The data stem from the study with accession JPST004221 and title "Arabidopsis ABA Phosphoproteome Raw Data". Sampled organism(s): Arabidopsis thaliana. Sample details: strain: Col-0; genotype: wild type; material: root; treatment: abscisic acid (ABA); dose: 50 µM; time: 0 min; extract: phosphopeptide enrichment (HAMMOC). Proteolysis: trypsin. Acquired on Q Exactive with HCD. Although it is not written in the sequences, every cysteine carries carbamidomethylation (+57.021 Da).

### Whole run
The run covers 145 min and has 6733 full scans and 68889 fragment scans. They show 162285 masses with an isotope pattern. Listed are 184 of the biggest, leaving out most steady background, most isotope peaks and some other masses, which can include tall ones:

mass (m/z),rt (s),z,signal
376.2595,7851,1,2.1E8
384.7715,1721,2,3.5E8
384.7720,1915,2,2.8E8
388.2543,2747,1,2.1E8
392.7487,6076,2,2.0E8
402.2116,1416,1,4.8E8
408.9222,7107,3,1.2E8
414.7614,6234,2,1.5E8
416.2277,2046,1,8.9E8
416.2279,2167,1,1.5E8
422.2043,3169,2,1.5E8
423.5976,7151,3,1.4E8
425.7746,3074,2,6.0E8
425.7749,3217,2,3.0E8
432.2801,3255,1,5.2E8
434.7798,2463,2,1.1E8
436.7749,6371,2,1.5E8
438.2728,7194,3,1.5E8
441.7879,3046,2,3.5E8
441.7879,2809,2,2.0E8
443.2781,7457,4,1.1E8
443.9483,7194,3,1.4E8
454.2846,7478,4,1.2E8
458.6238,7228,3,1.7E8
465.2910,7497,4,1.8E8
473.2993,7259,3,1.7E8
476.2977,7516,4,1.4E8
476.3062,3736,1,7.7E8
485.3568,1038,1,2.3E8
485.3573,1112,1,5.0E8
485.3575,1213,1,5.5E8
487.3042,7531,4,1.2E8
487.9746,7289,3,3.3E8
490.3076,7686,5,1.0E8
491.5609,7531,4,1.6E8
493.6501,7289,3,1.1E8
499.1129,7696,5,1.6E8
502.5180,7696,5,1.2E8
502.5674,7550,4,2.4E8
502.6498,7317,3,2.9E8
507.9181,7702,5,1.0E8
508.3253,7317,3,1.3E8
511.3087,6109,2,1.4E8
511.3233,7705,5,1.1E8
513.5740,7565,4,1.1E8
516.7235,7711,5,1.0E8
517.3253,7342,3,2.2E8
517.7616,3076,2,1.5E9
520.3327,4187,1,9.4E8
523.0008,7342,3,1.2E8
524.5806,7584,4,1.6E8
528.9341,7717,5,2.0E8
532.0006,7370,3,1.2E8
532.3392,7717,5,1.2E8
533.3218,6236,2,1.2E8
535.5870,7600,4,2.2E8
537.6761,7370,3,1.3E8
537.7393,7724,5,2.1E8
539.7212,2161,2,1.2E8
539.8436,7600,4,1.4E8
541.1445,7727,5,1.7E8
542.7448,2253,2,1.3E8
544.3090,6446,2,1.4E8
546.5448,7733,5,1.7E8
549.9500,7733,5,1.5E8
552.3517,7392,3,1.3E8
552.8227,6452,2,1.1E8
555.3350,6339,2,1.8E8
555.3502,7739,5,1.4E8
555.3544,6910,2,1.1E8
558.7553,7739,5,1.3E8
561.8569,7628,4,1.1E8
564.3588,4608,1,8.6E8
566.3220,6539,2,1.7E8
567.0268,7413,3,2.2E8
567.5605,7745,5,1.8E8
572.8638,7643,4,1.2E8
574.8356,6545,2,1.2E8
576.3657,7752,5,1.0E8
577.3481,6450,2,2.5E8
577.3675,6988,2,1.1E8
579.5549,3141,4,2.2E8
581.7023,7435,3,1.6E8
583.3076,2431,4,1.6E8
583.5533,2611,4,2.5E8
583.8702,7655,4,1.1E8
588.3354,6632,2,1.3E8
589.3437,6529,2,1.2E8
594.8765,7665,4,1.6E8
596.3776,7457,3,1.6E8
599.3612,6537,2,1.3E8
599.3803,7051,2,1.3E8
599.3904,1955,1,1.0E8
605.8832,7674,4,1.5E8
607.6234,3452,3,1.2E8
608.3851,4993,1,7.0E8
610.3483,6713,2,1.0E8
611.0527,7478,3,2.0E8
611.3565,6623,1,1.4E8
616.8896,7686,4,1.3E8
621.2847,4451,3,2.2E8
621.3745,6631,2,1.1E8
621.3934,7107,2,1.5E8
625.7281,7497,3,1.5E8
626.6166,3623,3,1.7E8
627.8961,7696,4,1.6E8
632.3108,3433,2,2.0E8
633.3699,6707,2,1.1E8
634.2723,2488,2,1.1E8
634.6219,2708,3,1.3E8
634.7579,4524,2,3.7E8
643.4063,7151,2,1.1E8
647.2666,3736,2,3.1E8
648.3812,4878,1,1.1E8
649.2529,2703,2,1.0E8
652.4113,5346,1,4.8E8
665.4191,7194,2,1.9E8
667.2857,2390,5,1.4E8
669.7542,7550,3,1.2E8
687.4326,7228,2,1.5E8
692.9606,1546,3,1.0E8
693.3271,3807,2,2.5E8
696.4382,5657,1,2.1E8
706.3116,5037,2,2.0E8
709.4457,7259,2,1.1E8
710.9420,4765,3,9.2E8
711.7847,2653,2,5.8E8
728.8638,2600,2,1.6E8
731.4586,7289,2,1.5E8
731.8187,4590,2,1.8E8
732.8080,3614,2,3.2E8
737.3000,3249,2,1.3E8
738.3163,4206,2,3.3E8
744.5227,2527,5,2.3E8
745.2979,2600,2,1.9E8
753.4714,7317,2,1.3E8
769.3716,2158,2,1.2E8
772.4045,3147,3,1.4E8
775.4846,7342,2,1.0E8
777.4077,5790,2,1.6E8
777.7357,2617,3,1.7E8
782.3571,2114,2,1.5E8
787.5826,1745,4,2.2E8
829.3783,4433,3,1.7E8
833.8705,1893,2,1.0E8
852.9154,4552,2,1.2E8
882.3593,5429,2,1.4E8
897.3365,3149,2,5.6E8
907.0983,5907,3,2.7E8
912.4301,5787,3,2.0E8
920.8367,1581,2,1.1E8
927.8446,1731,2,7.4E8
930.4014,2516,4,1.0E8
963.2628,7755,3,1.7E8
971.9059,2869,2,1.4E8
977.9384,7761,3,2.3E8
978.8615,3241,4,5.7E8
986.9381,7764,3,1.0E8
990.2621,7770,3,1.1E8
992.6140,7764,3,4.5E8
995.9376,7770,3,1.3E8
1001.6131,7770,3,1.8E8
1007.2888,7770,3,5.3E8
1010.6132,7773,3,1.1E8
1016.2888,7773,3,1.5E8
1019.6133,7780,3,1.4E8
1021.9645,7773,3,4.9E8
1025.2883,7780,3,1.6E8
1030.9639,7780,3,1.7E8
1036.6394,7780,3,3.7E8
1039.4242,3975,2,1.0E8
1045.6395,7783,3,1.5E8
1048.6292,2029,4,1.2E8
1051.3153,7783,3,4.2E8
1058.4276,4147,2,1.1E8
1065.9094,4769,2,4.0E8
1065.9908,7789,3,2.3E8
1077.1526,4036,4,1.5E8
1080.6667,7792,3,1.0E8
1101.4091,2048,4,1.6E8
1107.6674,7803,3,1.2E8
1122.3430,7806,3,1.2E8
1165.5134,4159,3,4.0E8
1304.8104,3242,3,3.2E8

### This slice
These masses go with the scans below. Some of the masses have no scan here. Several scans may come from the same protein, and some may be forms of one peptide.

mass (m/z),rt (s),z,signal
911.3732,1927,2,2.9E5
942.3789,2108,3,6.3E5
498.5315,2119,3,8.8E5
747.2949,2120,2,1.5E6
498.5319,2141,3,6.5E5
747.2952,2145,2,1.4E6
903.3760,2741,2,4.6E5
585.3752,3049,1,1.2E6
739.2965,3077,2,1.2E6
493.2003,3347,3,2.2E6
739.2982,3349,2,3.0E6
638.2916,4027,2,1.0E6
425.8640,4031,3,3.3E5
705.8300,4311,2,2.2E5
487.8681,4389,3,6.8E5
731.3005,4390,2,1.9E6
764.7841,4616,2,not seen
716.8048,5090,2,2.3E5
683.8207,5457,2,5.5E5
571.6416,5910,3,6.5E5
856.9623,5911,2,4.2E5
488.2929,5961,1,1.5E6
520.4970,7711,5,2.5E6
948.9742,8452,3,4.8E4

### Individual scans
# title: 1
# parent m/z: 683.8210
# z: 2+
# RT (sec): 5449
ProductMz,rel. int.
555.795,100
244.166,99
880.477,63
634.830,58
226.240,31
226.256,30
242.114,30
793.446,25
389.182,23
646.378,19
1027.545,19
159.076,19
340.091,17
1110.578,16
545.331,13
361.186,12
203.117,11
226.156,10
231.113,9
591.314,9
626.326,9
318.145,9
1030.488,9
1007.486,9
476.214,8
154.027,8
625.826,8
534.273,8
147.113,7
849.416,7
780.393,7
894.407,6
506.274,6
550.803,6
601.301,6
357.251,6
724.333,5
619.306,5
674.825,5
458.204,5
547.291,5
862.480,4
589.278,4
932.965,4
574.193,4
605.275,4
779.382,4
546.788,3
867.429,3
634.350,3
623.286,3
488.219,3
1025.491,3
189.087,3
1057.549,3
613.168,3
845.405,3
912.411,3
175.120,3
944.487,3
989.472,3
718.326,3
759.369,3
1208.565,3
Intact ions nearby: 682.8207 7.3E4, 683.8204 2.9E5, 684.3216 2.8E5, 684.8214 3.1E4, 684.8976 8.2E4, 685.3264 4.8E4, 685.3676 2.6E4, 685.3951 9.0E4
Peptide: SAT(+79.97)FSFTSTIPK
Certainty: 0.99
Also possible: none in contention
Peak assignments:
- y1, 147.11
- y2, 244.17
- y3, 357.25
- y5, 545.33
- y6, 646.38
- y7, 793.45
- y8, 880.48
- y9, 1027.55
- y10, 1208.57
- b2, 159.08
- b3, 340.09
- b5, 574.19
- y2-H2O, 226.16
- y10-H3PO4, 1110.58
- y10-H3PO4++, 555.80
- y11-H3PO4++, 591.31
- b3-H3PO4, 242.11
- b4-H3PO4, 389.18
- b5-H3PO4, 476.21
- b6-H3PO4, 623.29
- b7-H3PO4, 724.33
- b9-H3PO4, 912.41
- b10-H3PO4, 1025.49
- parent-H3PO4++, 634.83
- TS internal, 189.09

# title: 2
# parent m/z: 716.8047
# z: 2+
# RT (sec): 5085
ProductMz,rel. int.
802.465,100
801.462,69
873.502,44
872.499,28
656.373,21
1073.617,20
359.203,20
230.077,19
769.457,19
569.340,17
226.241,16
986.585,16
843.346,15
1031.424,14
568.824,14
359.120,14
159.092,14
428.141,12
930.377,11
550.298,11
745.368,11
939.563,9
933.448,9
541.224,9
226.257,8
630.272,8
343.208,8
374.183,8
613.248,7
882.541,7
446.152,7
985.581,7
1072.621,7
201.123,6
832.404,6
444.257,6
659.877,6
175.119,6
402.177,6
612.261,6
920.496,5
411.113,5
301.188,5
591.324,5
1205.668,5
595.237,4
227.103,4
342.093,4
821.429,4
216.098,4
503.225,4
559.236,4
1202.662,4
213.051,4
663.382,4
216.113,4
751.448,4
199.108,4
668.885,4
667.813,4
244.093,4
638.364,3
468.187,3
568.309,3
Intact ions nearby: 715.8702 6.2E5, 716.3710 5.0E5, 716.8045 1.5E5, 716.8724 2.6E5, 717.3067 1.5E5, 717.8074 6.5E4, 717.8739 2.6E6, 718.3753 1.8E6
Peptide: TGGWTSPFMS(+79.97)PGK
Certainty: 0.90
Also possible: none in contention
Peak assignments:
- y3, 301.19
- y4, 468.19
- y7, 843.35
- y8, 930.38
- y9, 1031.42
- b3, 216.10
- b4, 402.18
- b5, 503.23
- y7-H3PO4, 745.37
- y8-H3PO4, 832.40
- y9-H3PO4, 933.45
- a4, 374.18
- parent-H3PO4++, 667.81
- imm W, 159.09
Likely interfering peptide: DNESLAPIFTPAR (2+, m/z 715.87): y1 175.12, b2 230.08, y3 343.21, b3 359.12, y4 444.26, b4 446.15, b5 559.24, y5 591.32, b6 630.27, y7 801.46, y8 872.50, y9 985.58, y10 1072.62

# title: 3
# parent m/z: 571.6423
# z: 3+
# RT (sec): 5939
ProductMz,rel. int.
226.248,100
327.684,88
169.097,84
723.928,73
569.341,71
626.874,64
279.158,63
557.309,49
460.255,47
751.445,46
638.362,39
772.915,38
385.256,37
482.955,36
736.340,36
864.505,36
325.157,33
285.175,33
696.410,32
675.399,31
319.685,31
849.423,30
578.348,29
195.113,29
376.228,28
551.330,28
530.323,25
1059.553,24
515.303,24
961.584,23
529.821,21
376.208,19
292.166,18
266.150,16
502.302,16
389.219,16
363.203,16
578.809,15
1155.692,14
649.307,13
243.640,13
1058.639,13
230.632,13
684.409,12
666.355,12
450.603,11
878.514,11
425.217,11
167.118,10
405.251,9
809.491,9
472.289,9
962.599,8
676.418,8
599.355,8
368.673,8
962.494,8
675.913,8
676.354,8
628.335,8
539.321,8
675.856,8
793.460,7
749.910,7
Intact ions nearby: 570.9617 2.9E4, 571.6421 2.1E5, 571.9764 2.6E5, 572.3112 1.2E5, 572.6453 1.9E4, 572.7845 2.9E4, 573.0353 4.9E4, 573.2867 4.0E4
Peptide: APPPPPPPLLS(+79.97)PSPLR
Certainty: 0.90
Also possible: APPPPPPPLLSPS(+79.97)PLR (0.05)
Positional isomers that this scan does not fully resolve.
Peak assignments, assuming the first:
- y3, 385.26
- y4, 472.29
- y5, 569.34
- y5++, 285.18
- y6, 736.34
- y6++, 368.67
- y7, 849.42
- y7++, 425.22
- y9, 1059.55
- y10++, 578.81
- y12++, 675.86
- y14++, 772.92
- b2, 169.10
- b3, 266.15
- b4, 363.20
- b5, 460.26
- b6, 557.31
- b9, 864.51
- y5-H2O, 551.33
- y6-H3PO4, 638.36
- y6-H3PO4++, 319.69
- y7-H3PO4, 751.45
- y7-H3PO4++, 376.23
- y9-H3PO4, 961.58
- y10-H3PO4, 1058.64
- y10-H3PO4++, 529.82
- y11-H3PO4, 1155.69
- y11-H3PO4++, 578.35
- y12-H3PO4++, 626.87
- y13-H3PO4++, 675.40
- y14-H3PO4++, 723.93
- PP-CO internal, 167.12
- PP internal, 195.11
- PPP internal, 292.17
- PPPP internal, 389.22
- PPPL internal, 405.25
- PPPPL internal, 502.30
- PPPPPL internal, 599.36
- y10-H3PO4++ isotope, 530.32
- y12++ isotope, 676.35

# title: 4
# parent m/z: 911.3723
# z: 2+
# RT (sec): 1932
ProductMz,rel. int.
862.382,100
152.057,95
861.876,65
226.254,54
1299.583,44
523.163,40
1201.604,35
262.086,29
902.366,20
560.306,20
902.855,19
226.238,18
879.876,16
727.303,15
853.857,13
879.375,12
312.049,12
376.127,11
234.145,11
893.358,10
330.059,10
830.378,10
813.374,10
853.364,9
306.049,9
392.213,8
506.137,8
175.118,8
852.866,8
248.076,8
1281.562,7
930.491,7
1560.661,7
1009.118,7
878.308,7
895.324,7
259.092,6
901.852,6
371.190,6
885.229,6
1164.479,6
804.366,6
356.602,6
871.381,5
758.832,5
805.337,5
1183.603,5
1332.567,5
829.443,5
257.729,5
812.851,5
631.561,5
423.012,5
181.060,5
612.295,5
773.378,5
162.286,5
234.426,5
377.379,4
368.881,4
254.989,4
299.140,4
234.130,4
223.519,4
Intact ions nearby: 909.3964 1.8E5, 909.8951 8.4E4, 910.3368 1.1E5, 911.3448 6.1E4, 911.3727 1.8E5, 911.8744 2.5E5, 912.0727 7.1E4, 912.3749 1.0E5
Peptide: NM(+15.99)NM(+15.99)PSSTSLS(+79.97)PAGTSK
Certainty: 0.99
Also possible: none in contention
Peak assignments:
- y2, 234.15
- y4, 392.21
- y6, 560.31
- y7, 727.30
- y13, 1299.58
- y15, 1560.66
- b2, 262.09
- b3, 376.13
- b4, 523.16
- b8, 895.32
- y9-H3PO4, 829.44
- y10-H3PO4, 930.49
- y13-H3PO4, 1201.60
- y13-H2O, 1281.56
- b4-NH3, 506.14
- b8-NH3, 878.31
- b13-H3PO4, 1332.57
- parent-H3PO4++, 862.38
- parent-CH4SO++, 879.38
- parent-H2O++, 902.37
- parent-NH3++, 902.86
- parent-CH4SO++ isotope, 879.88

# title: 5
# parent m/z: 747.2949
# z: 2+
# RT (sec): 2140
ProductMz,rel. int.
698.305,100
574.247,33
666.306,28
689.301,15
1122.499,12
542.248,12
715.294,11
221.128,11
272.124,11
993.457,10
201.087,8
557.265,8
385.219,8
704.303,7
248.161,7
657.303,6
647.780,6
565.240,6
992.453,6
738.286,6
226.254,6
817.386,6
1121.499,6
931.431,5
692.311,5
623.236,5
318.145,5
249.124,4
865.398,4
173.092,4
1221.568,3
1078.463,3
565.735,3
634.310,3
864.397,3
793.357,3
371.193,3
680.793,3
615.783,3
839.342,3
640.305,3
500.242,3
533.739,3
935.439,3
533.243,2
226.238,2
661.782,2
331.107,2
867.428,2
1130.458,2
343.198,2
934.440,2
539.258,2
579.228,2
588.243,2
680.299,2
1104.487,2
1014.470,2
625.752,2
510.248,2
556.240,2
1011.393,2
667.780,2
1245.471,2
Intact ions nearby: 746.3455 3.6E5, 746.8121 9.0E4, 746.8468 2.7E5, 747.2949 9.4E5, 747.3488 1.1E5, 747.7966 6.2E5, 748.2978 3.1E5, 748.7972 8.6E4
Peptide: TFS(+79.97)M(+15.99)NLM(+15.99)GDHTK
Certainty: 0.99
Also possible: none in contention
Peak assignments:
- y2, 248.16
- y3, 385.22
- y4, 500.24
- y5, 557.27
- y6, 704.30
- y7, 817.39
- y8, 931.43
- y9, 1078.46
- y10, 1245.47
- y10++, 623.24
- b2, 249.12
- y5-H2O, 539.26
- y6-CH4SO, 640.31
- y8-CH4SO, 867.43
- y9-CH4SO, 1014.47
- y10-H3PO4++, 574.25
- y11-H3PO4++, 647.78
- b3-H3PO4, 318.15
- b5-H3PO4, 579.23
- b6-H3PO4, 692.31
- b7-H3PO4, 839.34
- b9-H3PO4, 1011.39
- a2, 221.13
- parent-H3PO4++, 698.31
- parent-CH4SO++, 715.29
- parent-H2O++, 738.29

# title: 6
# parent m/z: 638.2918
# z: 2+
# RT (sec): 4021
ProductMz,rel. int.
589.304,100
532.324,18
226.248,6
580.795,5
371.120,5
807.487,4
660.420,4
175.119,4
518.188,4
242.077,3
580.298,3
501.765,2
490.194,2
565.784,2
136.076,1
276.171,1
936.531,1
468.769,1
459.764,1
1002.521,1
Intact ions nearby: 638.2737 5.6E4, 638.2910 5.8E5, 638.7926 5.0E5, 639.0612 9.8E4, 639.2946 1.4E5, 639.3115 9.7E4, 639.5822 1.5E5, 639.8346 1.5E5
Peptide: GS(+79.97)DEFKPFIR
Certainty: 0.99
Also possible: none in contention
Peak assignments:
- y1, 175.12
- y4, 532.32
- y5, 660.42
- y6, 807.49
- y7, 936.53
- y7++, 468.77
- y7-H2O++, 459.76
- b3-H3PO4, 242.08
- b4-H3PO4, 371.12
- b5-H3PO4, 518.19
- parent-H3PO4++, 589.30
- FK internal, 276.17

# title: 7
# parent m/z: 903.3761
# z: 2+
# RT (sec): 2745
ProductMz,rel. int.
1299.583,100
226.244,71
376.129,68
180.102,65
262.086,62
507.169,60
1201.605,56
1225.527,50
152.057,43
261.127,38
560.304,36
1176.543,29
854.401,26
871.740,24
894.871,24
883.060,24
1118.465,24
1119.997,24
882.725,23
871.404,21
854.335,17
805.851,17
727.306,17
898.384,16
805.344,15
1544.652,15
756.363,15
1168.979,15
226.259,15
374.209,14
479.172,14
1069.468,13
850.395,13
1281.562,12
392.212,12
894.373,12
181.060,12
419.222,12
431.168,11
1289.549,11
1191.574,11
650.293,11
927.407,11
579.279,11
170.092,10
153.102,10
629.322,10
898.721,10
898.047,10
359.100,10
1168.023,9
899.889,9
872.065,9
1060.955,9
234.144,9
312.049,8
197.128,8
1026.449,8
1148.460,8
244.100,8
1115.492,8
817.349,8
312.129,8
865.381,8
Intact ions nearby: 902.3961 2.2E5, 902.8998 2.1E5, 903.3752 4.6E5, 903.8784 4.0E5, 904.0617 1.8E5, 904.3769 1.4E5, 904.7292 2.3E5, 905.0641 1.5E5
Relative to scan 4, the neutral mass is about 15.99 Da lighter. Recurring here: that scan's b2, b3, y2, y4, y6, y7 and y13. Moved by the same mass: that scan's b4 to 507.17, y15 to 1544.65.
Peptide: NM(+15.99)NMPSSTSLS(+79.97)PAGTSK
Certainty: 0.98
Also possible: none in contention
Peak assignments:
- y2, 234.14
- y4, 392.21
- y6, 560.30
- y7, 727.31
- y9, 927.41
- y11, 1115.49
- y13, 1299.58
- y13++, 650.29
- y15, 1544.65
- b2, 262.09
- b3, 376.13
- b4, 507.17
- y7-H3PO4, 629.32
- y13-H3PO4, 1201.61
- y13-H2O, 1281.56
- b3-CH4SO, 312.13
- b3-NH3, 359.10
- b11-H3PO4, 1148.46
- a4, 479.17
- parent-H2O++, 894.37
- parent-NH3++, 894.87

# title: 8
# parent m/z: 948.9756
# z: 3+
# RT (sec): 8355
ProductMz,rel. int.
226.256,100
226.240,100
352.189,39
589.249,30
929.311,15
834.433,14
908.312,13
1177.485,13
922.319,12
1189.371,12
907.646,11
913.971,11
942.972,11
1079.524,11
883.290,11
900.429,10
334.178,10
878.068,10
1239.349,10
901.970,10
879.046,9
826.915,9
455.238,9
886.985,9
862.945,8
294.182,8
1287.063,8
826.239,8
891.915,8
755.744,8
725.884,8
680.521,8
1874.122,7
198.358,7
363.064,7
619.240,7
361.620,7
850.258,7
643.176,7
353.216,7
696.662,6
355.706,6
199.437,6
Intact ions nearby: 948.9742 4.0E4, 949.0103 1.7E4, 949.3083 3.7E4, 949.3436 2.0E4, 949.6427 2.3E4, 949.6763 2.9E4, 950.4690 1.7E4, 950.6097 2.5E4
Peptide: not identified

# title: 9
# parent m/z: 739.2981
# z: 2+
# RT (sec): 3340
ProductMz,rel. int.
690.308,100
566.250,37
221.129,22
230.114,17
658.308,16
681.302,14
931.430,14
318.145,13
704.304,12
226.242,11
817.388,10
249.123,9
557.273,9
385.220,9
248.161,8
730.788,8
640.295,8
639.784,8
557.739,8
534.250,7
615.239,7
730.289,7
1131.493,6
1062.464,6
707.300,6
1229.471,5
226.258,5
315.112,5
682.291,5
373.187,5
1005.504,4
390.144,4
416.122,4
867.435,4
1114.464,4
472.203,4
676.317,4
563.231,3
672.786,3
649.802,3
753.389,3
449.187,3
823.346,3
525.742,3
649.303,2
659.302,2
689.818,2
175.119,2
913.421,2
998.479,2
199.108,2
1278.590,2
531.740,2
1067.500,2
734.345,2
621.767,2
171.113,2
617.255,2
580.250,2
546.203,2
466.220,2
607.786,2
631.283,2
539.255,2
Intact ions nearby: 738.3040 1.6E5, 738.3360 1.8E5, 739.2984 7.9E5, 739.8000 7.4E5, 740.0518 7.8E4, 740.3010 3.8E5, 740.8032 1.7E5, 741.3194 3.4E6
Compared with scan 5, this peptide measures about 15.99 Da lighter. Shared peaks include that scan's b2, y2, y3, y5, y6, y7 and y8. Shifted by that mass, divided by the ion's charge: that scan's y9 to 1062.46, y10 to 1229.47, y10++ to 615.24.
Peptide: TFS(+79.97)MNLM(+15.99)GDHTK
Certainty: 0.99
Also possible: none in contention
Peak assignments:
- y2, 248.16
- y3, 385.22
- y5, 557.27
- y6, 704.30
- y7, 817.39
- y8, 931.43
- y8++, 466.22
- y9, 1062.46
- y9++, 531.74
- y10, 1229.47
- y10++, 615.24
- b2, 249.12
- b3, 416.12
- y5-H2O, 539.26
- y7-CH4SO, 753.39
- y8-CH4SO, 867.44
- y8-H2O, 913.42
- y9-CH4SO, 998.48
- y10-H3PO4, 1131.49
- y10-H3PO4++, 566.25
- y11-H3PO4++, 639.78
- b3-H3PO4, 318.15
- b4-H3PO4, 449.19
- b5-H3PO4, 563.23
- b6-H3PO4, 676.32
- b7-H3PO4, 823.35
- b11-H3PO4++, 617.26
- a2, 221.13
- parent-H3PO4++, 690.31
- parent-CH4SO++, 707.30
- parent-H2O++, 730.29
- parent-NH3++, 730.79

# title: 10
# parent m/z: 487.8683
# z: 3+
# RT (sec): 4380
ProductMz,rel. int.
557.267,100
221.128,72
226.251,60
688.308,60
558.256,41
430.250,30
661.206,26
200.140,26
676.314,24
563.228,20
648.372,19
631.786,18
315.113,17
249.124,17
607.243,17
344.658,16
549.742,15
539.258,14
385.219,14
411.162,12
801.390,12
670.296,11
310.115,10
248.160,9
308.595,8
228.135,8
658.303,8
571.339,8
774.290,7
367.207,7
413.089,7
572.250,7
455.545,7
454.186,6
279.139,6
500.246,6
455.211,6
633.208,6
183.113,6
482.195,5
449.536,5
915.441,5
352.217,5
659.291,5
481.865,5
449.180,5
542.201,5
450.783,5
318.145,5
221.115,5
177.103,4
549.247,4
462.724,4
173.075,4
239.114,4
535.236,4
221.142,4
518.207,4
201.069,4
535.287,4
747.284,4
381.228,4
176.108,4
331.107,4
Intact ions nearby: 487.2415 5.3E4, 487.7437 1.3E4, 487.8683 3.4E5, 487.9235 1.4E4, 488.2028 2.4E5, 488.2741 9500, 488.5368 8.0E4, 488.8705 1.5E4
Compared with scan 9, the neutral mass is about 16.00 Da lighter. The peaks in common include scan 9's b2, y2, y3 and y5. Shifted by that mass, divided by the ion's charge: scan 9's y6 to 688.31, y7 to 801.39, y8 to 915.44, y10++ to 607.24.
Peptide: TFS(+79.97)MNLMGDHTK
Certainty: 0.99
Also possible: none in contention
Peak assignments:
- y2, 248.16
- y3, 385.22
- y4, 500.25
- y5, 557.27
- y5++, 279.14
- y6, 688.31
- y6++, 344.66
- y7, 801.39
- y8, 915.44
- y10++, 607.24
- y11+++, 454.19
- b2, 249.12
- b5, 661.21
- b6, 774.29
- y3-H2O, 367.21
- y5-H2O, 539.26
- y6-H2O, 670.30
- y10-H3PO4++, 558.26
- y11-H3PO4++, 631.79
- b3-H3PO4, 318.15
- b4-H3PO4, 449.18
- b5-H3PO4, 563.23
- b6-H3PO4, 676.31
- a2, 221.13
- a5, 633.21
- parent-H3PO4+++, 455.21
- parent-H2O+++, 481.87
- parent-NH3+++, 482.20
- NL-CO internal, 200.14
- NL internal, 228.14
- HT internal, 239.11
- GDH internal, 310.12
- GDHT internal, 411.16
- S(+79.97)MN internal, 413.09
- parent-H3PO4+++ isotope, 455.55

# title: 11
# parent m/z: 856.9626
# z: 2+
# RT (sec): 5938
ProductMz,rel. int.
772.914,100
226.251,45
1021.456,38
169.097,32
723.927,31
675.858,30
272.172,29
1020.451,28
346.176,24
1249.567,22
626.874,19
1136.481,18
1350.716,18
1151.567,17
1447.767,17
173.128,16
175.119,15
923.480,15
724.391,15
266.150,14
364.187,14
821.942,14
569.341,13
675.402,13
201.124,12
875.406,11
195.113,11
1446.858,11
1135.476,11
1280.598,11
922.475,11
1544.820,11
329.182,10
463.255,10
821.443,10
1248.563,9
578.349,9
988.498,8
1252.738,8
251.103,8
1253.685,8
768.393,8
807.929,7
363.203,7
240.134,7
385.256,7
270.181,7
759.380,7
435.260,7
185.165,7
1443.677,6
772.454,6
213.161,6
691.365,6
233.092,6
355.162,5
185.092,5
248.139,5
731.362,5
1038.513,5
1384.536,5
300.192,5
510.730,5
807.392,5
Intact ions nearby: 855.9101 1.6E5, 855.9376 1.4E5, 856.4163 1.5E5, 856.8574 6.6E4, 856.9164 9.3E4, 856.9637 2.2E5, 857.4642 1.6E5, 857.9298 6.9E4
The same neutral mass as scan 3, at another charge and at about the same time. The peaks in common include scan 3's b2, b3, b4, y3, y5, y12++ and y14++.
Peptide: APPPPPPPLLS(+79.97)PSPLR
Certainty: 0.98
Also possible: none in contention
Peak assignments:
- y1, 175.12
- y3, 385.26
- y5, 569.34
- y12, 1350.72
- y12++, 675.86
- y13, 1447.77
- y13++, 724.39
- y14, 1544.82
- y14++, 772.91
- y15++, 821.44
- b2, 169.10
- b3, 266.15
- b4, 363.20
- y11-H3PO4++, 578.35
- y12-H3PO4, 1252.74
- y12-H3PO4++, 626.87
- y13-H3PO4++, 675.40
- y14-H3PO4, 1446.86
- y14-H3PO4++, 723.93
- y15-H3PO4++, 772.45
- b3-H2O, 248.14
- PS internal, 185.09
- PP internal, 195.11
- y15++ isotope, 821.94
Likely interfering peptide: GVLYEYLEEDLQNK (2+, m/z 856.93): b3 270.18, y7 875.41, y8 988.50, y10 1280.60

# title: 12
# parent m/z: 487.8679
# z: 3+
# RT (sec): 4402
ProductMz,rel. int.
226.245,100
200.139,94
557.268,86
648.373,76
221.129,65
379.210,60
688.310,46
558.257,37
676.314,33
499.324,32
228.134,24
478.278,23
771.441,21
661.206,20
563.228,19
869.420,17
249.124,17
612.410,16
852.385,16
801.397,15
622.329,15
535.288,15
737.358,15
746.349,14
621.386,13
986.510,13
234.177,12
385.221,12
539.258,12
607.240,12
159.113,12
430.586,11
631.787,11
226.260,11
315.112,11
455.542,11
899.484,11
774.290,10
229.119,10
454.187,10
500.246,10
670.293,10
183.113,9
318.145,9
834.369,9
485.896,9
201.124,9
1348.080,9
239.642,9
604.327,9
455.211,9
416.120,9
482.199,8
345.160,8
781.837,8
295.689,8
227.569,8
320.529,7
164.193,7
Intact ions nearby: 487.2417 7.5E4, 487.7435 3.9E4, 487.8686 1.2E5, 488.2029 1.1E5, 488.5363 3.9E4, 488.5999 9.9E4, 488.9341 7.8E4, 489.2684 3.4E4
The same precursor as scan 10 and at about the same time. The peaks in common include that scan's b6, y3, y4, y5, y6, y7, y10++ and y11+++.
Peptide: TFS(+79.97)MNLMGDHTK
Certainty: 0.99
Also possible: none in contention
Peak assignments:
- y3, 385.22
- y4, 500.25
- y5, 557.27
- y6, 688.31
- y7, 801.40
- y10++, 607.24
- y11+++, 454.19
- b2, 249.12
- b3, 416.12
- b5, 661.21
- b6, 774.29
- y5-H2O, 539.26
- y6-H2O, 670.29
- y10-H3PO4++, 558.26
- y11-H3PO4++, 631.79
- b3-H3PO4, 318.15
- b5-H3PO4, 563.23
- b6-H3PO4, 676.31
- a2, 221.13
- parent-H3PO4+++, 455.21
- parent-NH3+++, 482.20
- parent-H3PO4+++ isotope, 455.54

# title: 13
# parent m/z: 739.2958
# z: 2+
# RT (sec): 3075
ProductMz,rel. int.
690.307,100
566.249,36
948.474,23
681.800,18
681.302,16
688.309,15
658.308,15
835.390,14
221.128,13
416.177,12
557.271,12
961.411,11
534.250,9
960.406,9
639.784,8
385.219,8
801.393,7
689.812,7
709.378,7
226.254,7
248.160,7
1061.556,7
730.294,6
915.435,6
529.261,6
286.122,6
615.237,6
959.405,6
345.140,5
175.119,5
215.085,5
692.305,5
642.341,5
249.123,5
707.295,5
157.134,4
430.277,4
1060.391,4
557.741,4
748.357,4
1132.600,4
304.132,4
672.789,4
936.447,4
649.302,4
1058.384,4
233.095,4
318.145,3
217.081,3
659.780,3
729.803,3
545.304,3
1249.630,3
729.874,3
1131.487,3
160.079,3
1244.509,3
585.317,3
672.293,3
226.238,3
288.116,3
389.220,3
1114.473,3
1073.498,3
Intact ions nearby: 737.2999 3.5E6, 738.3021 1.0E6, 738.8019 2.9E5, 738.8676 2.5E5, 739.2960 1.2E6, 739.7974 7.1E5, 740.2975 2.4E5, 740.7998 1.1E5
Same precursor as scan 9, but 4 min earlier. A modification may sit on another residue here, which would move the fragments between the two sites. Recurring here: scan 9's b2, y2, y3, y5 and y10++.
Peptide: TFS(+79.97)M(+15.99)NLMGDHTK
Certainty: 0.99
Also possible: none in contention
Peak assignments:
- y2, 248.16
- y3, 385.22
- y5, 557.27
- y6, 688.31
- y7, 801.39
- y8, 915.44
- y10++, 615.24
- b2, 249.12
- y10-H3PO4, 1131.49
- y10-H3PO4++, 566.25
- y11-H3PO4++, 639.78
- b3-H3PO4, 318.15
- b6-H3PO4, 692.31
- a2, 221.13
- parent-H3PO4++, 690.31
- parent-CH4SO++, 707.30
- parent-H2O++, 730.29

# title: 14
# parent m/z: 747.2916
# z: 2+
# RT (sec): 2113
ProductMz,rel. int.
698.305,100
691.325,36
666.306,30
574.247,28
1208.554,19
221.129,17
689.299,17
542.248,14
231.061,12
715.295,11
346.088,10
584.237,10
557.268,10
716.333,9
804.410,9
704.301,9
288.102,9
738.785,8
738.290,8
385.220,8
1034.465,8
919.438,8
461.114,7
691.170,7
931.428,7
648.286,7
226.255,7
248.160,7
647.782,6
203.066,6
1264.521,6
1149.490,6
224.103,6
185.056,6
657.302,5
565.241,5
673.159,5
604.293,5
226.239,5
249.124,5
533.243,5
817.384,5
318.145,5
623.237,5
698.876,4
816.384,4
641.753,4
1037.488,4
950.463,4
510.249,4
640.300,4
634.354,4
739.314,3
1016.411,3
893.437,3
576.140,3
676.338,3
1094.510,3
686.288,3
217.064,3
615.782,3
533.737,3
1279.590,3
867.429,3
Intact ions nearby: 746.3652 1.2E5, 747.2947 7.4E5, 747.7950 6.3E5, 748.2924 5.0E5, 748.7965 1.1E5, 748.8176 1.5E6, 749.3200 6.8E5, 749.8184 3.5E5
Same precursor as scan 5 and at about the same time. Recurring here: scan 5's b2, y2, y3, y5, y6, y7, y8 and y10++.
Peptide: TFS(+79.97)M(+15.99)NLM(+15.99)GDHTK
Certainty: 0.99
Also possible: none in contention
Peak assignments:
- y2, 248.16
- y3, 385.22
- y5, 557.27
- y6, 704.30
- y7, 817.38
- y8, 931.43
- y10++, 623.24
- b2, 249.12
- y6-H2O, 686.29
- y8-CH4SO, 867.43
- y10-H3PO4++, 574.25
- y11-H3PO4++, 647.78
- b3-H3PO4, 318.15
- a2, 221.13
- parent-H3PO4++, 698.31
- parent-CH4SO++, 715.30
- parent-H2O++, 738.29
- parent-NH3++, 738.79
- y11-H3PO4++ isotope, 648.29

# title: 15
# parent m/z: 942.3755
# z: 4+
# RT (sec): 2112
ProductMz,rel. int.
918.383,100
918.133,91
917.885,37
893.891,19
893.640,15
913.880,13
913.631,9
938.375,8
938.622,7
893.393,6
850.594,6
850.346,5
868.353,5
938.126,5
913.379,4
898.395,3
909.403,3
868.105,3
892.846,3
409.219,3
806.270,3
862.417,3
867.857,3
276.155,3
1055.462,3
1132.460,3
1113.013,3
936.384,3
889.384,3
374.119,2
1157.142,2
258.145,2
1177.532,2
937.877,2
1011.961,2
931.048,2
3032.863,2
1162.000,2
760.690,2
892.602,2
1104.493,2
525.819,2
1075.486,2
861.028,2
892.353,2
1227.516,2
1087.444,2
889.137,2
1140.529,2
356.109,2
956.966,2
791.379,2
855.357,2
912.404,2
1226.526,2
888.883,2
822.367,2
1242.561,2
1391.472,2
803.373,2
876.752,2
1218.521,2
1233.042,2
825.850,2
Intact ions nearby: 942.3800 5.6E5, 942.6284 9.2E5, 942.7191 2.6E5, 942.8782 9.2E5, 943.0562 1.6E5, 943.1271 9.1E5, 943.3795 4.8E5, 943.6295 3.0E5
Peptide: no reliable match

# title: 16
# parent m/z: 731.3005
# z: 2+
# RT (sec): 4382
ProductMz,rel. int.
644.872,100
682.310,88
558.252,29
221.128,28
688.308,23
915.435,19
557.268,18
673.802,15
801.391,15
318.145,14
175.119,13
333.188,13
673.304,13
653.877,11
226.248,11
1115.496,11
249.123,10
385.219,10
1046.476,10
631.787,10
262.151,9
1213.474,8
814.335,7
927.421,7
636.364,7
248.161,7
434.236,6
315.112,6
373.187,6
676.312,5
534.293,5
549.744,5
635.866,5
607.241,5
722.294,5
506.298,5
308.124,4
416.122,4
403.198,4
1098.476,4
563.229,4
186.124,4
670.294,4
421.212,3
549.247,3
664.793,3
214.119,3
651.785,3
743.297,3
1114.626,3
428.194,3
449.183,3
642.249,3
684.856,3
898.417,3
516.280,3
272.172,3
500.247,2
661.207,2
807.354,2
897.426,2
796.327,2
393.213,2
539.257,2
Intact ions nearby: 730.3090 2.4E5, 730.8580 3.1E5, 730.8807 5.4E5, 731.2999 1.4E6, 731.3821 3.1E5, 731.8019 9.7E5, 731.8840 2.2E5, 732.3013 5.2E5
Same neutral mass as scan 10, in a different charge state and at about the same time. Recurring here: scan 10's y2, y3, y4, y5, y6, y7, y8 and y10++.
Peptide: TFS(+79.97)MNLMGDHTK
Certainty: 0.99
Also possible: none in contention
Peak assignments:
- y2, 248.16
- y3, 385.22
- y4, 500.25
- y5, 557.27
- y6, 688.31
- y7, 801.39
- y8, 915.44
- y9, 1046.48
- y10, 1213.47
- y10++, 607.24
- b2, 249.12
- b3, 416.12
- b5, 661.21
- y5-H2O, 539.26
- y6-H2O, 670.29
- y8-H2O, 897.43
- y8-NH3, 898.42
- y10-H3PO4, 1115.50
- y10-H3PO4++, 558.25
- y11-H3PO4++, 631.79
- b3-H3PO4, 318.15
- b4-H3PO4, 449.18
- b5-H3PO4, 563.23
- b6-H3PO4, 676.31
- b7-H3PO4, 807.35
- a2, 221.13
- parent-H3PO4++, 682.31
- parent-H2O++, 722.29

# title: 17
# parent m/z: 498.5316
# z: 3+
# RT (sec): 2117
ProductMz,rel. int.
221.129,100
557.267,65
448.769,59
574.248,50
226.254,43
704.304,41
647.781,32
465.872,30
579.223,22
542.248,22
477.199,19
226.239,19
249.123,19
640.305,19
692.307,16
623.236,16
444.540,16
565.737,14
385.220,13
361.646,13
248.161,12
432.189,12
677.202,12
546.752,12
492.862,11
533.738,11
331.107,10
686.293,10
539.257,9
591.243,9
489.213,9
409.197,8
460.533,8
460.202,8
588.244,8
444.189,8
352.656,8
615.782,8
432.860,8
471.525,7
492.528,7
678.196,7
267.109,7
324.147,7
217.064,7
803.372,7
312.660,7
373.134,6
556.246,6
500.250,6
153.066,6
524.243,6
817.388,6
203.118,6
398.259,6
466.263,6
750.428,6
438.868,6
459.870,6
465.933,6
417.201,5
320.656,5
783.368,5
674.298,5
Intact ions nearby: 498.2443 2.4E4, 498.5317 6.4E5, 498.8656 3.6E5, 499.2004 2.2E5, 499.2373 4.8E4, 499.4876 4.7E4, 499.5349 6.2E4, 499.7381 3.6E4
Same neutral mass as scan 5, in a different charge state and at about the same time. Recurring here: that scan's b2, y2, y3, y4, y5, y6, y7 and y10++.
Peptide: TFS(+79.97)M(+15.99)NLM(+15.99)GDHTK
Certainty: 0.99
Also possible: none in contention
Peak assignments:
- y2, 248.16
- y3, 385.22
- y4, 500.25
- y5, 557.27
- y6, 704.30
- y6++, 352.66
- y7, 817.39
- y7++, 409.20
- y10++, 623.24
- b2, 249.12
- b5, 677.20
- y5-H2O, 539.26
- y6-CH4SO, 640.31
- y6-H2O, 686.29
- y6-CH4SO++, 320.66
- y10-H3PO4++, 574.25
- y11-H3PO4++, 647.78
- b5-H3PO4, 579.22
- b6-H3PO4, 692.31
- a2, 221.13
- parent-H3PO4+++, 465.87
- parent-CH4SO+++, 477.20
- parent-H2O+++, 492.53
- NLM(+15.99)G internal, 432.19
- parent-H2O+++ isotope, 492.86

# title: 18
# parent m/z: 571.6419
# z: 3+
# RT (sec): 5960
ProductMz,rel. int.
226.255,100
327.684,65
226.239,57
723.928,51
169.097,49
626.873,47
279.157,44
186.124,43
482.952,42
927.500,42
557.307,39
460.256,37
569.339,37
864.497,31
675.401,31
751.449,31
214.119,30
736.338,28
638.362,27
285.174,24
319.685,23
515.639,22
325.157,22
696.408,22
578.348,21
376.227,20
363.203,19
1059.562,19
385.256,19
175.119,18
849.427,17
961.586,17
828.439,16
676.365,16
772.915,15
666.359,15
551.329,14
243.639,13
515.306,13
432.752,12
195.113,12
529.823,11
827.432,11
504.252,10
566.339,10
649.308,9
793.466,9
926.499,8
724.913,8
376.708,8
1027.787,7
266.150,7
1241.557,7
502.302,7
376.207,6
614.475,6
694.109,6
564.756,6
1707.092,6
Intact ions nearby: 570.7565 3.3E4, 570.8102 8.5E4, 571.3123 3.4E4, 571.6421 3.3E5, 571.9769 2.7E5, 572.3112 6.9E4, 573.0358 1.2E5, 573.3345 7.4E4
The same precursor as scan 3 and at about the same time. Shared peaks include scan 3's b9, y3, y5, y5++, y6, y7, y9 and y14++.
Peptide: APPPPPPPLLS(+79.97)PSPLR
Certainty: 0.80
Also possible: APPPPPPPLLSPS(+79.97)PLR (0.10)
Positional isomers that this scan does not fully resolve.
Peak assignments, assuming the first:
- y1, 175.12
- y3, 385.26
- y5, 569.34
- y5++, 285.17
- y6, 736.34
- y7, 849.43
- y9, 1059.56
- y14++, 772.92
- b2, 169.10
- b3, 266.15
- b4, 363.20
- b5, 460.26
- b6, 557.31
- b9, 864.50
- y5-H2O, 551.33
- y6-H3PO4, 638.36
- y6-H3PO4++, 319.69
- y7-H3PO4, 751.45
- y7-H3PO4++, 376.23
- y9-H3PO4, 961.59
- y10-H3PO4++, 529.82
- y11-H3PO4++, 578.35
- y12-H3PO4++, 626.87
- y13-H3PO4++, 675.40
- y14-H3PO4++, 723.93
- PP internal, 195.11
- PPPPL internal, 502.30

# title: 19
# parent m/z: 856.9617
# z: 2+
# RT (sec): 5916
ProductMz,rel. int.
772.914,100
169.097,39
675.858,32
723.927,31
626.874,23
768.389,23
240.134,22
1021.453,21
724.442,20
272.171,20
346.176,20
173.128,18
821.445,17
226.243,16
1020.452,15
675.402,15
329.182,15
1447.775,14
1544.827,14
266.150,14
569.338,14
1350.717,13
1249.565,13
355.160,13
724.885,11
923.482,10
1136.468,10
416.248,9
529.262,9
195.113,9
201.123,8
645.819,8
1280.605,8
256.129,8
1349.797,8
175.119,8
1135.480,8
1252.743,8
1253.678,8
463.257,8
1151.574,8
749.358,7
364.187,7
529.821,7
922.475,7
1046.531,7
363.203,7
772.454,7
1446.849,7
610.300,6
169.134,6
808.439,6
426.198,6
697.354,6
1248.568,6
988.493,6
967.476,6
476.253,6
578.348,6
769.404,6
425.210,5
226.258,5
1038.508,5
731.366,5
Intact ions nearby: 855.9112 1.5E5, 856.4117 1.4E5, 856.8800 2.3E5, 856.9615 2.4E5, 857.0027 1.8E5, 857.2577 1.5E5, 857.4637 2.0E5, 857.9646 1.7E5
Same precursor as scan 11 and at about the same time. The peaks in common include scan 11's y1, y5, y12, y12++, y13, y14, y14++ and y15++.
Peptide: APPPPPPPLLS(+79.97)PSPLR
Certainty: 0.98
Also possible: none in contention
Peak assignments:
- y1, 175.12
- y5, 569.34
- y11, 1253.68
- y12, 1350.72
- y12++, 675.86
- y13, 1447.78
- y14, 1544.83
- y14++, 772.91
- y15++, 821.45
- b2, 169.10
- b3, 266.15
- b4, 363.20
- y10-H3PO4++, 529.82
- y11-H3PO4++, 578.35
- y12-H3PO4, 1252.74
- y12-H3PO4++, 626.87
- y13-H3PO4, 1349.80
- y13-H3PO4++, 675.40
- y14-H3PO4, 1446.85
- y14-H3PO4++, 723.93
- y15-H3PO4++, 772.45
- PP internal, 195.11

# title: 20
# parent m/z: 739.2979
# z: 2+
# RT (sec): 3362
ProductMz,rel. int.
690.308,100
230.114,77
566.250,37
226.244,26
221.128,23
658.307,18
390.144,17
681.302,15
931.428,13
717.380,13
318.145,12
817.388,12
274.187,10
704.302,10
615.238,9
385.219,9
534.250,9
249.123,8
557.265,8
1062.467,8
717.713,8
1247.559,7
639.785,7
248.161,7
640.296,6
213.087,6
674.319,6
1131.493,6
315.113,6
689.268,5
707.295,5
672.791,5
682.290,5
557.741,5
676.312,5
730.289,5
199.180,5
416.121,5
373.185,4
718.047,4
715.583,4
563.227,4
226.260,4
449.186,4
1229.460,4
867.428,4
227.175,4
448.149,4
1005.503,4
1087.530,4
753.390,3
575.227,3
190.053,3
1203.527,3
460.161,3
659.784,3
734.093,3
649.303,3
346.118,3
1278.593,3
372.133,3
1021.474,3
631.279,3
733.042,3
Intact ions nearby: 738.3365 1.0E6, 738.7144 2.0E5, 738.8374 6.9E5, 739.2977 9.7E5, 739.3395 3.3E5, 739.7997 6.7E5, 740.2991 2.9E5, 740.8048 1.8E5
Same precursor as scan 9 and at about the same time. Recurring here: that scan's y3, y5, y6, y7, y8, y9, y10 and y10++.
Peptide: TFS(+79.97)MNLM(+15.99)GDHTK
Certainty: 0.99
Also possible: none in contention
Peak assignments:
- y2, 248.16
- y3, 385.22
- y5, 557.27
- y6, 704.30
- y7, 817.39
- y8, 931.43
- y9, 1062.47
- y10, 1229.46
- y10++, 615.24
- b2, 249.12
- b3, 416.12
- y7-CH4SO, 753.39
- y8-CH4SO, 867.43
- y10-H3PO4, 1131.49
- y10-H3PO4++, 566.25
- y11-H3PO4++, 639.79
- b3-H3PO4, 318.15
- b4-H3PO4, 449.19
- b5-H3PO4, 563.23
- b6-H3PO4, 676.31
- a2, 221.13
- parent-H3PO4++, 690.31
- parent-CH4SO++, 707.30
- parent-H2O++, 730.29

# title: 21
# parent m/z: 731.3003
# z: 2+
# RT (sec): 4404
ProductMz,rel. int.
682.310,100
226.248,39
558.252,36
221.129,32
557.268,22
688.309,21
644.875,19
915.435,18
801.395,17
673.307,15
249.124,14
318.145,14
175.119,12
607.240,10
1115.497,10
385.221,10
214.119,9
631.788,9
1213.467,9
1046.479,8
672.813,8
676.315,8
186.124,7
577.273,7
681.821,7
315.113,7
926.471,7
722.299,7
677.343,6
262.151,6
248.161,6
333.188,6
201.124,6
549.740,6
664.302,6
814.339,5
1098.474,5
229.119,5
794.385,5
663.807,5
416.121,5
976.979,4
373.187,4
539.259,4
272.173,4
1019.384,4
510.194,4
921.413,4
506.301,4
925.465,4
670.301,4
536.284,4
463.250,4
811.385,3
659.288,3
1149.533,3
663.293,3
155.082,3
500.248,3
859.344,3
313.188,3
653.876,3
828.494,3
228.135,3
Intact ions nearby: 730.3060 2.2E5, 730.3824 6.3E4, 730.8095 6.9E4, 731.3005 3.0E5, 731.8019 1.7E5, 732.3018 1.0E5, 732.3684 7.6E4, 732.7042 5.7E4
Same precursor as scan 16 and at about the same time. Shared peaks include scan 16's y4, y5, y6, y7, y8, y9, y10 and y10++.
Peptide: TFS(+79.97)MNLMGDHTK
Certainty: 0.99
Also possible: none in contention
Peak assignments:
- y2, 248.16
- y3, 385.22
- y4, 500.25
- y5, 557.27
- y6, 688.31
- y7, 801.40
- y8, 915.44
- y9, 1046.48
- y10, 1213.47
- y10++, 607.24
- b2, 249.12
- b3, 416.12
- y5-H2O, 539.26
- y6-H2O, 670.30
- y10-H3PO4, 1115.50
- y10-H3PO4++, 558.25
- y11-H3PO4++, 631.79
- b3-H3PO4, 318.15
- b6-H3PO4, 676.32
- a2, 221.13
- parent-H3PO4++, 682.31
- parent-H2O++, 722.30
- NL internal, 228.14

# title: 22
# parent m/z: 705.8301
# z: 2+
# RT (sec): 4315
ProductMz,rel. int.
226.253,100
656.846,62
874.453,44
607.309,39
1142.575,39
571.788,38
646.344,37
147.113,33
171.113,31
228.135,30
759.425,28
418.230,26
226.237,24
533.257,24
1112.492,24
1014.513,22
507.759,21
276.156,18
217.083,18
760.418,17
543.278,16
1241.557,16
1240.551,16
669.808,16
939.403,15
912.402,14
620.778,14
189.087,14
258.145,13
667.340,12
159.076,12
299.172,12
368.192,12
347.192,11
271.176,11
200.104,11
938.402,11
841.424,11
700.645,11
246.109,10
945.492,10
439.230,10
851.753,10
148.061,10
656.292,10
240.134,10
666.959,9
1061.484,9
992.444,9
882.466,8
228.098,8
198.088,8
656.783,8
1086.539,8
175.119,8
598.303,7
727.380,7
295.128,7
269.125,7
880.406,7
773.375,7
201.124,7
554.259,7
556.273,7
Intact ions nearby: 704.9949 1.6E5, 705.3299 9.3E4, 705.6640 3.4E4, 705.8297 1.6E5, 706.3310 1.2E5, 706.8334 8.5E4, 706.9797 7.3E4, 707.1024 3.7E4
Peptide: VAGAS(+79.97)ADILDAAEK
Certainty: 0.99
Also possible: none in contention
Peak assignments:
- y1, 147.11
- y2, 276.16
- y3, 347.19
- y4, 418.23
- y5, 533.26
- y6, 646.34
- y7, 759.43
- y8, 874.45
- y9, 945.49
- y10, 1112.49
- y12, 1240.55
- y12++, 620.78
- y13++, 656.29
- b2, 171.11
- b3, 228.14
- b4, 299.17
- y2-H2O, 258.15
- y10-H3PO4, 1014.51
- y10-H3PO4++, 507.76
- y11-H3PO4++, 543.28
- y12-H3PO4, 1142.58
- y12-H3PO4++, 571.79
- y13-H3PO4++, 607.31
- b5-H3PO4, 368.19
- b6-H3PO4, 439.23
- b7-H3PO4, 554.26
- b8-H3PO4, 667.34
- a4, 271.18
- parent-H3PO4++, 656.85
- AGA internal, 200.10
- y12 isotope, 1241.56

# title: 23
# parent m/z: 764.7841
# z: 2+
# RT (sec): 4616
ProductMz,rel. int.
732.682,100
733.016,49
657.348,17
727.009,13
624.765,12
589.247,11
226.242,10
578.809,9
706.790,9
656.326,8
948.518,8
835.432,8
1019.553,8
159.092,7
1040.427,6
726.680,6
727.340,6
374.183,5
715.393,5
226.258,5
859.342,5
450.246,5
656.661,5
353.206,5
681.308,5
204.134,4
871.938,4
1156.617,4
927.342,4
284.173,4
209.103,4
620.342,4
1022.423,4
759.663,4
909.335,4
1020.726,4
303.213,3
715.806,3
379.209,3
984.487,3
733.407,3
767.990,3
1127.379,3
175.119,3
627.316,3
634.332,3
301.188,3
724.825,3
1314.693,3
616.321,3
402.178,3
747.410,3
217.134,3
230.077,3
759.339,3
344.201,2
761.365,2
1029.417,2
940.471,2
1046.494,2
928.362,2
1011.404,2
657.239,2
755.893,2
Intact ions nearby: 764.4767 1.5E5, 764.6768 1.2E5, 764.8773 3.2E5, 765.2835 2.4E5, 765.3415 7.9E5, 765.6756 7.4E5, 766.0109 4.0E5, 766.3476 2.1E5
Against scan 2, this peptide measures about 95.96 Da heavier. The peaks in common include that scan's b4 and y3. Shifted by that mass: that scan's y9 to 1127.38.
Peptide: TGGWTS(+79.97)PFM(+15.99)S(+79.97)PGK
Certainty: 0.65
Also possible: TGGWT(+79.97)SPFM(+15.99)S(+79.97)PGK (0.25)
Positional isomers that this scan does not fully resolve.
Peak assignments, assuming the first:
- y2, 204.13
- y3, 301.19
- y7, 859.34
- y9, 1127.38
- y10++, 657.24
- b4, 402.18
- y7-H3PO4, 761.37
- y8-H3PO4, 928.36
- y9-H3PO4, 1029.42
- a4, 374.18
- imm W, 159.09

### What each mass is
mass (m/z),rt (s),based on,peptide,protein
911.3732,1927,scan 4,NM(+15.99)NM(+15.99)PSSTSLS(+79.97)PAGTSK,CKL4
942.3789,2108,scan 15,unlabelled,-
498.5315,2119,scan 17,TFS(+79.97)M(+15.99)NLM(+15.99)GDHTK,hypothetical protein (A0A7G2DQK5)
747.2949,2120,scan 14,TFS(+79.97)M(+15.99)NLM(+15.99)GDHTK,hypothetical protein (A0A7G2DQK5)
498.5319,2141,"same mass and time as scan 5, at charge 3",TFS(+79.97)M(+15.99)NLM(+15.99)GDHTK,hypothetical protein (A0A7G2DQK5)
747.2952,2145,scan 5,TFS(+79.97)M(+15.99)NLM(+15.99)GDHTK,hypothetical protein (A0A7G2DQK5)
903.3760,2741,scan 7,NM(+15.99)NMPSSTSLS(+79.97)PAGTSK,CKL4
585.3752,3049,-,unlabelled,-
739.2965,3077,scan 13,TFS(+79.97)M(+15.99)NLMGDHTK,hypothetical protein (A0A7G2DQK5)
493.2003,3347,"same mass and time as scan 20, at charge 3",TFS(+79.97)MNLM(+15.99)GDHTK,hypothetical protein (A0A7G2DQK5)
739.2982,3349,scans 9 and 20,TFS(+79.97)MNLM(+15.99)GDHTK,hypothetical protein (A0A7G2DQK5)
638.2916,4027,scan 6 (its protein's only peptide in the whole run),GS(+79.97)DEFKPFIR,RER1A (or a close relative) (rests on one peptide)
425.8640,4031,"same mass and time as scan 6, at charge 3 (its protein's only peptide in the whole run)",GS(+79.97)DEFKPFIR,RER1A (or a close relative) (rests on one peptide)
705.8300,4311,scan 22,VAGAS(+79.97)ADILDAAEK,hypothetical protein (A0A7G2DQK5)
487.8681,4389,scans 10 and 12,TFS(+79.97)MNLMGDHTK,hypothetical protein (A0A7G2DQK5)
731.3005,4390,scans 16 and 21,TFS(+79.97)MNLMGDHTK,hypothetical protein (A0A7G2DQK5)
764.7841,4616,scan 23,TGGWTS(+79.97)PFM(+15.99)S(+79.97)PGK (site uncertain),CKL4
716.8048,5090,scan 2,TGGWTSPFMS(+79.97)PGK,CKL4
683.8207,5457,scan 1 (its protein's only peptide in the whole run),SAT(+79.97)FSFTSTIPK,ABIL2 (rests on one peptide)
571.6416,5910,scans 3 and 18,APPPPPPPLLS(+79.97)PSPLR (site uncertain),hypothetical protein (A0A7G2DQK5)
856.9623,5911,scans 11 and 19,APPPPPPPLLS(+79.97)PSPLR,hypothetical protein (A0A7G2DQK5)
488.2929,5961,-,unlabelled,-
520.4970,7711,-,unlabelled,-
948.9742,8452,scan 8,unlabelled,-

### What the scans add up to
- Scans 2, 4, 7 and 23: 2 peptides of Casein kinase 1-like protein 4 (CKL4, Q8LPI7). These scans cover residues 368-384 and 402-414 of its 414 residues.
- Scans 3, 5, 9, 10, 11, 12, 13, 14, 16, 17, 18, 19, 20, 21 and 22: 3 peptides of hypothetical protein (AT9943_LOCUS1187, A0A7G2DQK5). These scans cover residues 140-151, 185-200 and 389-402 of its 477 residues.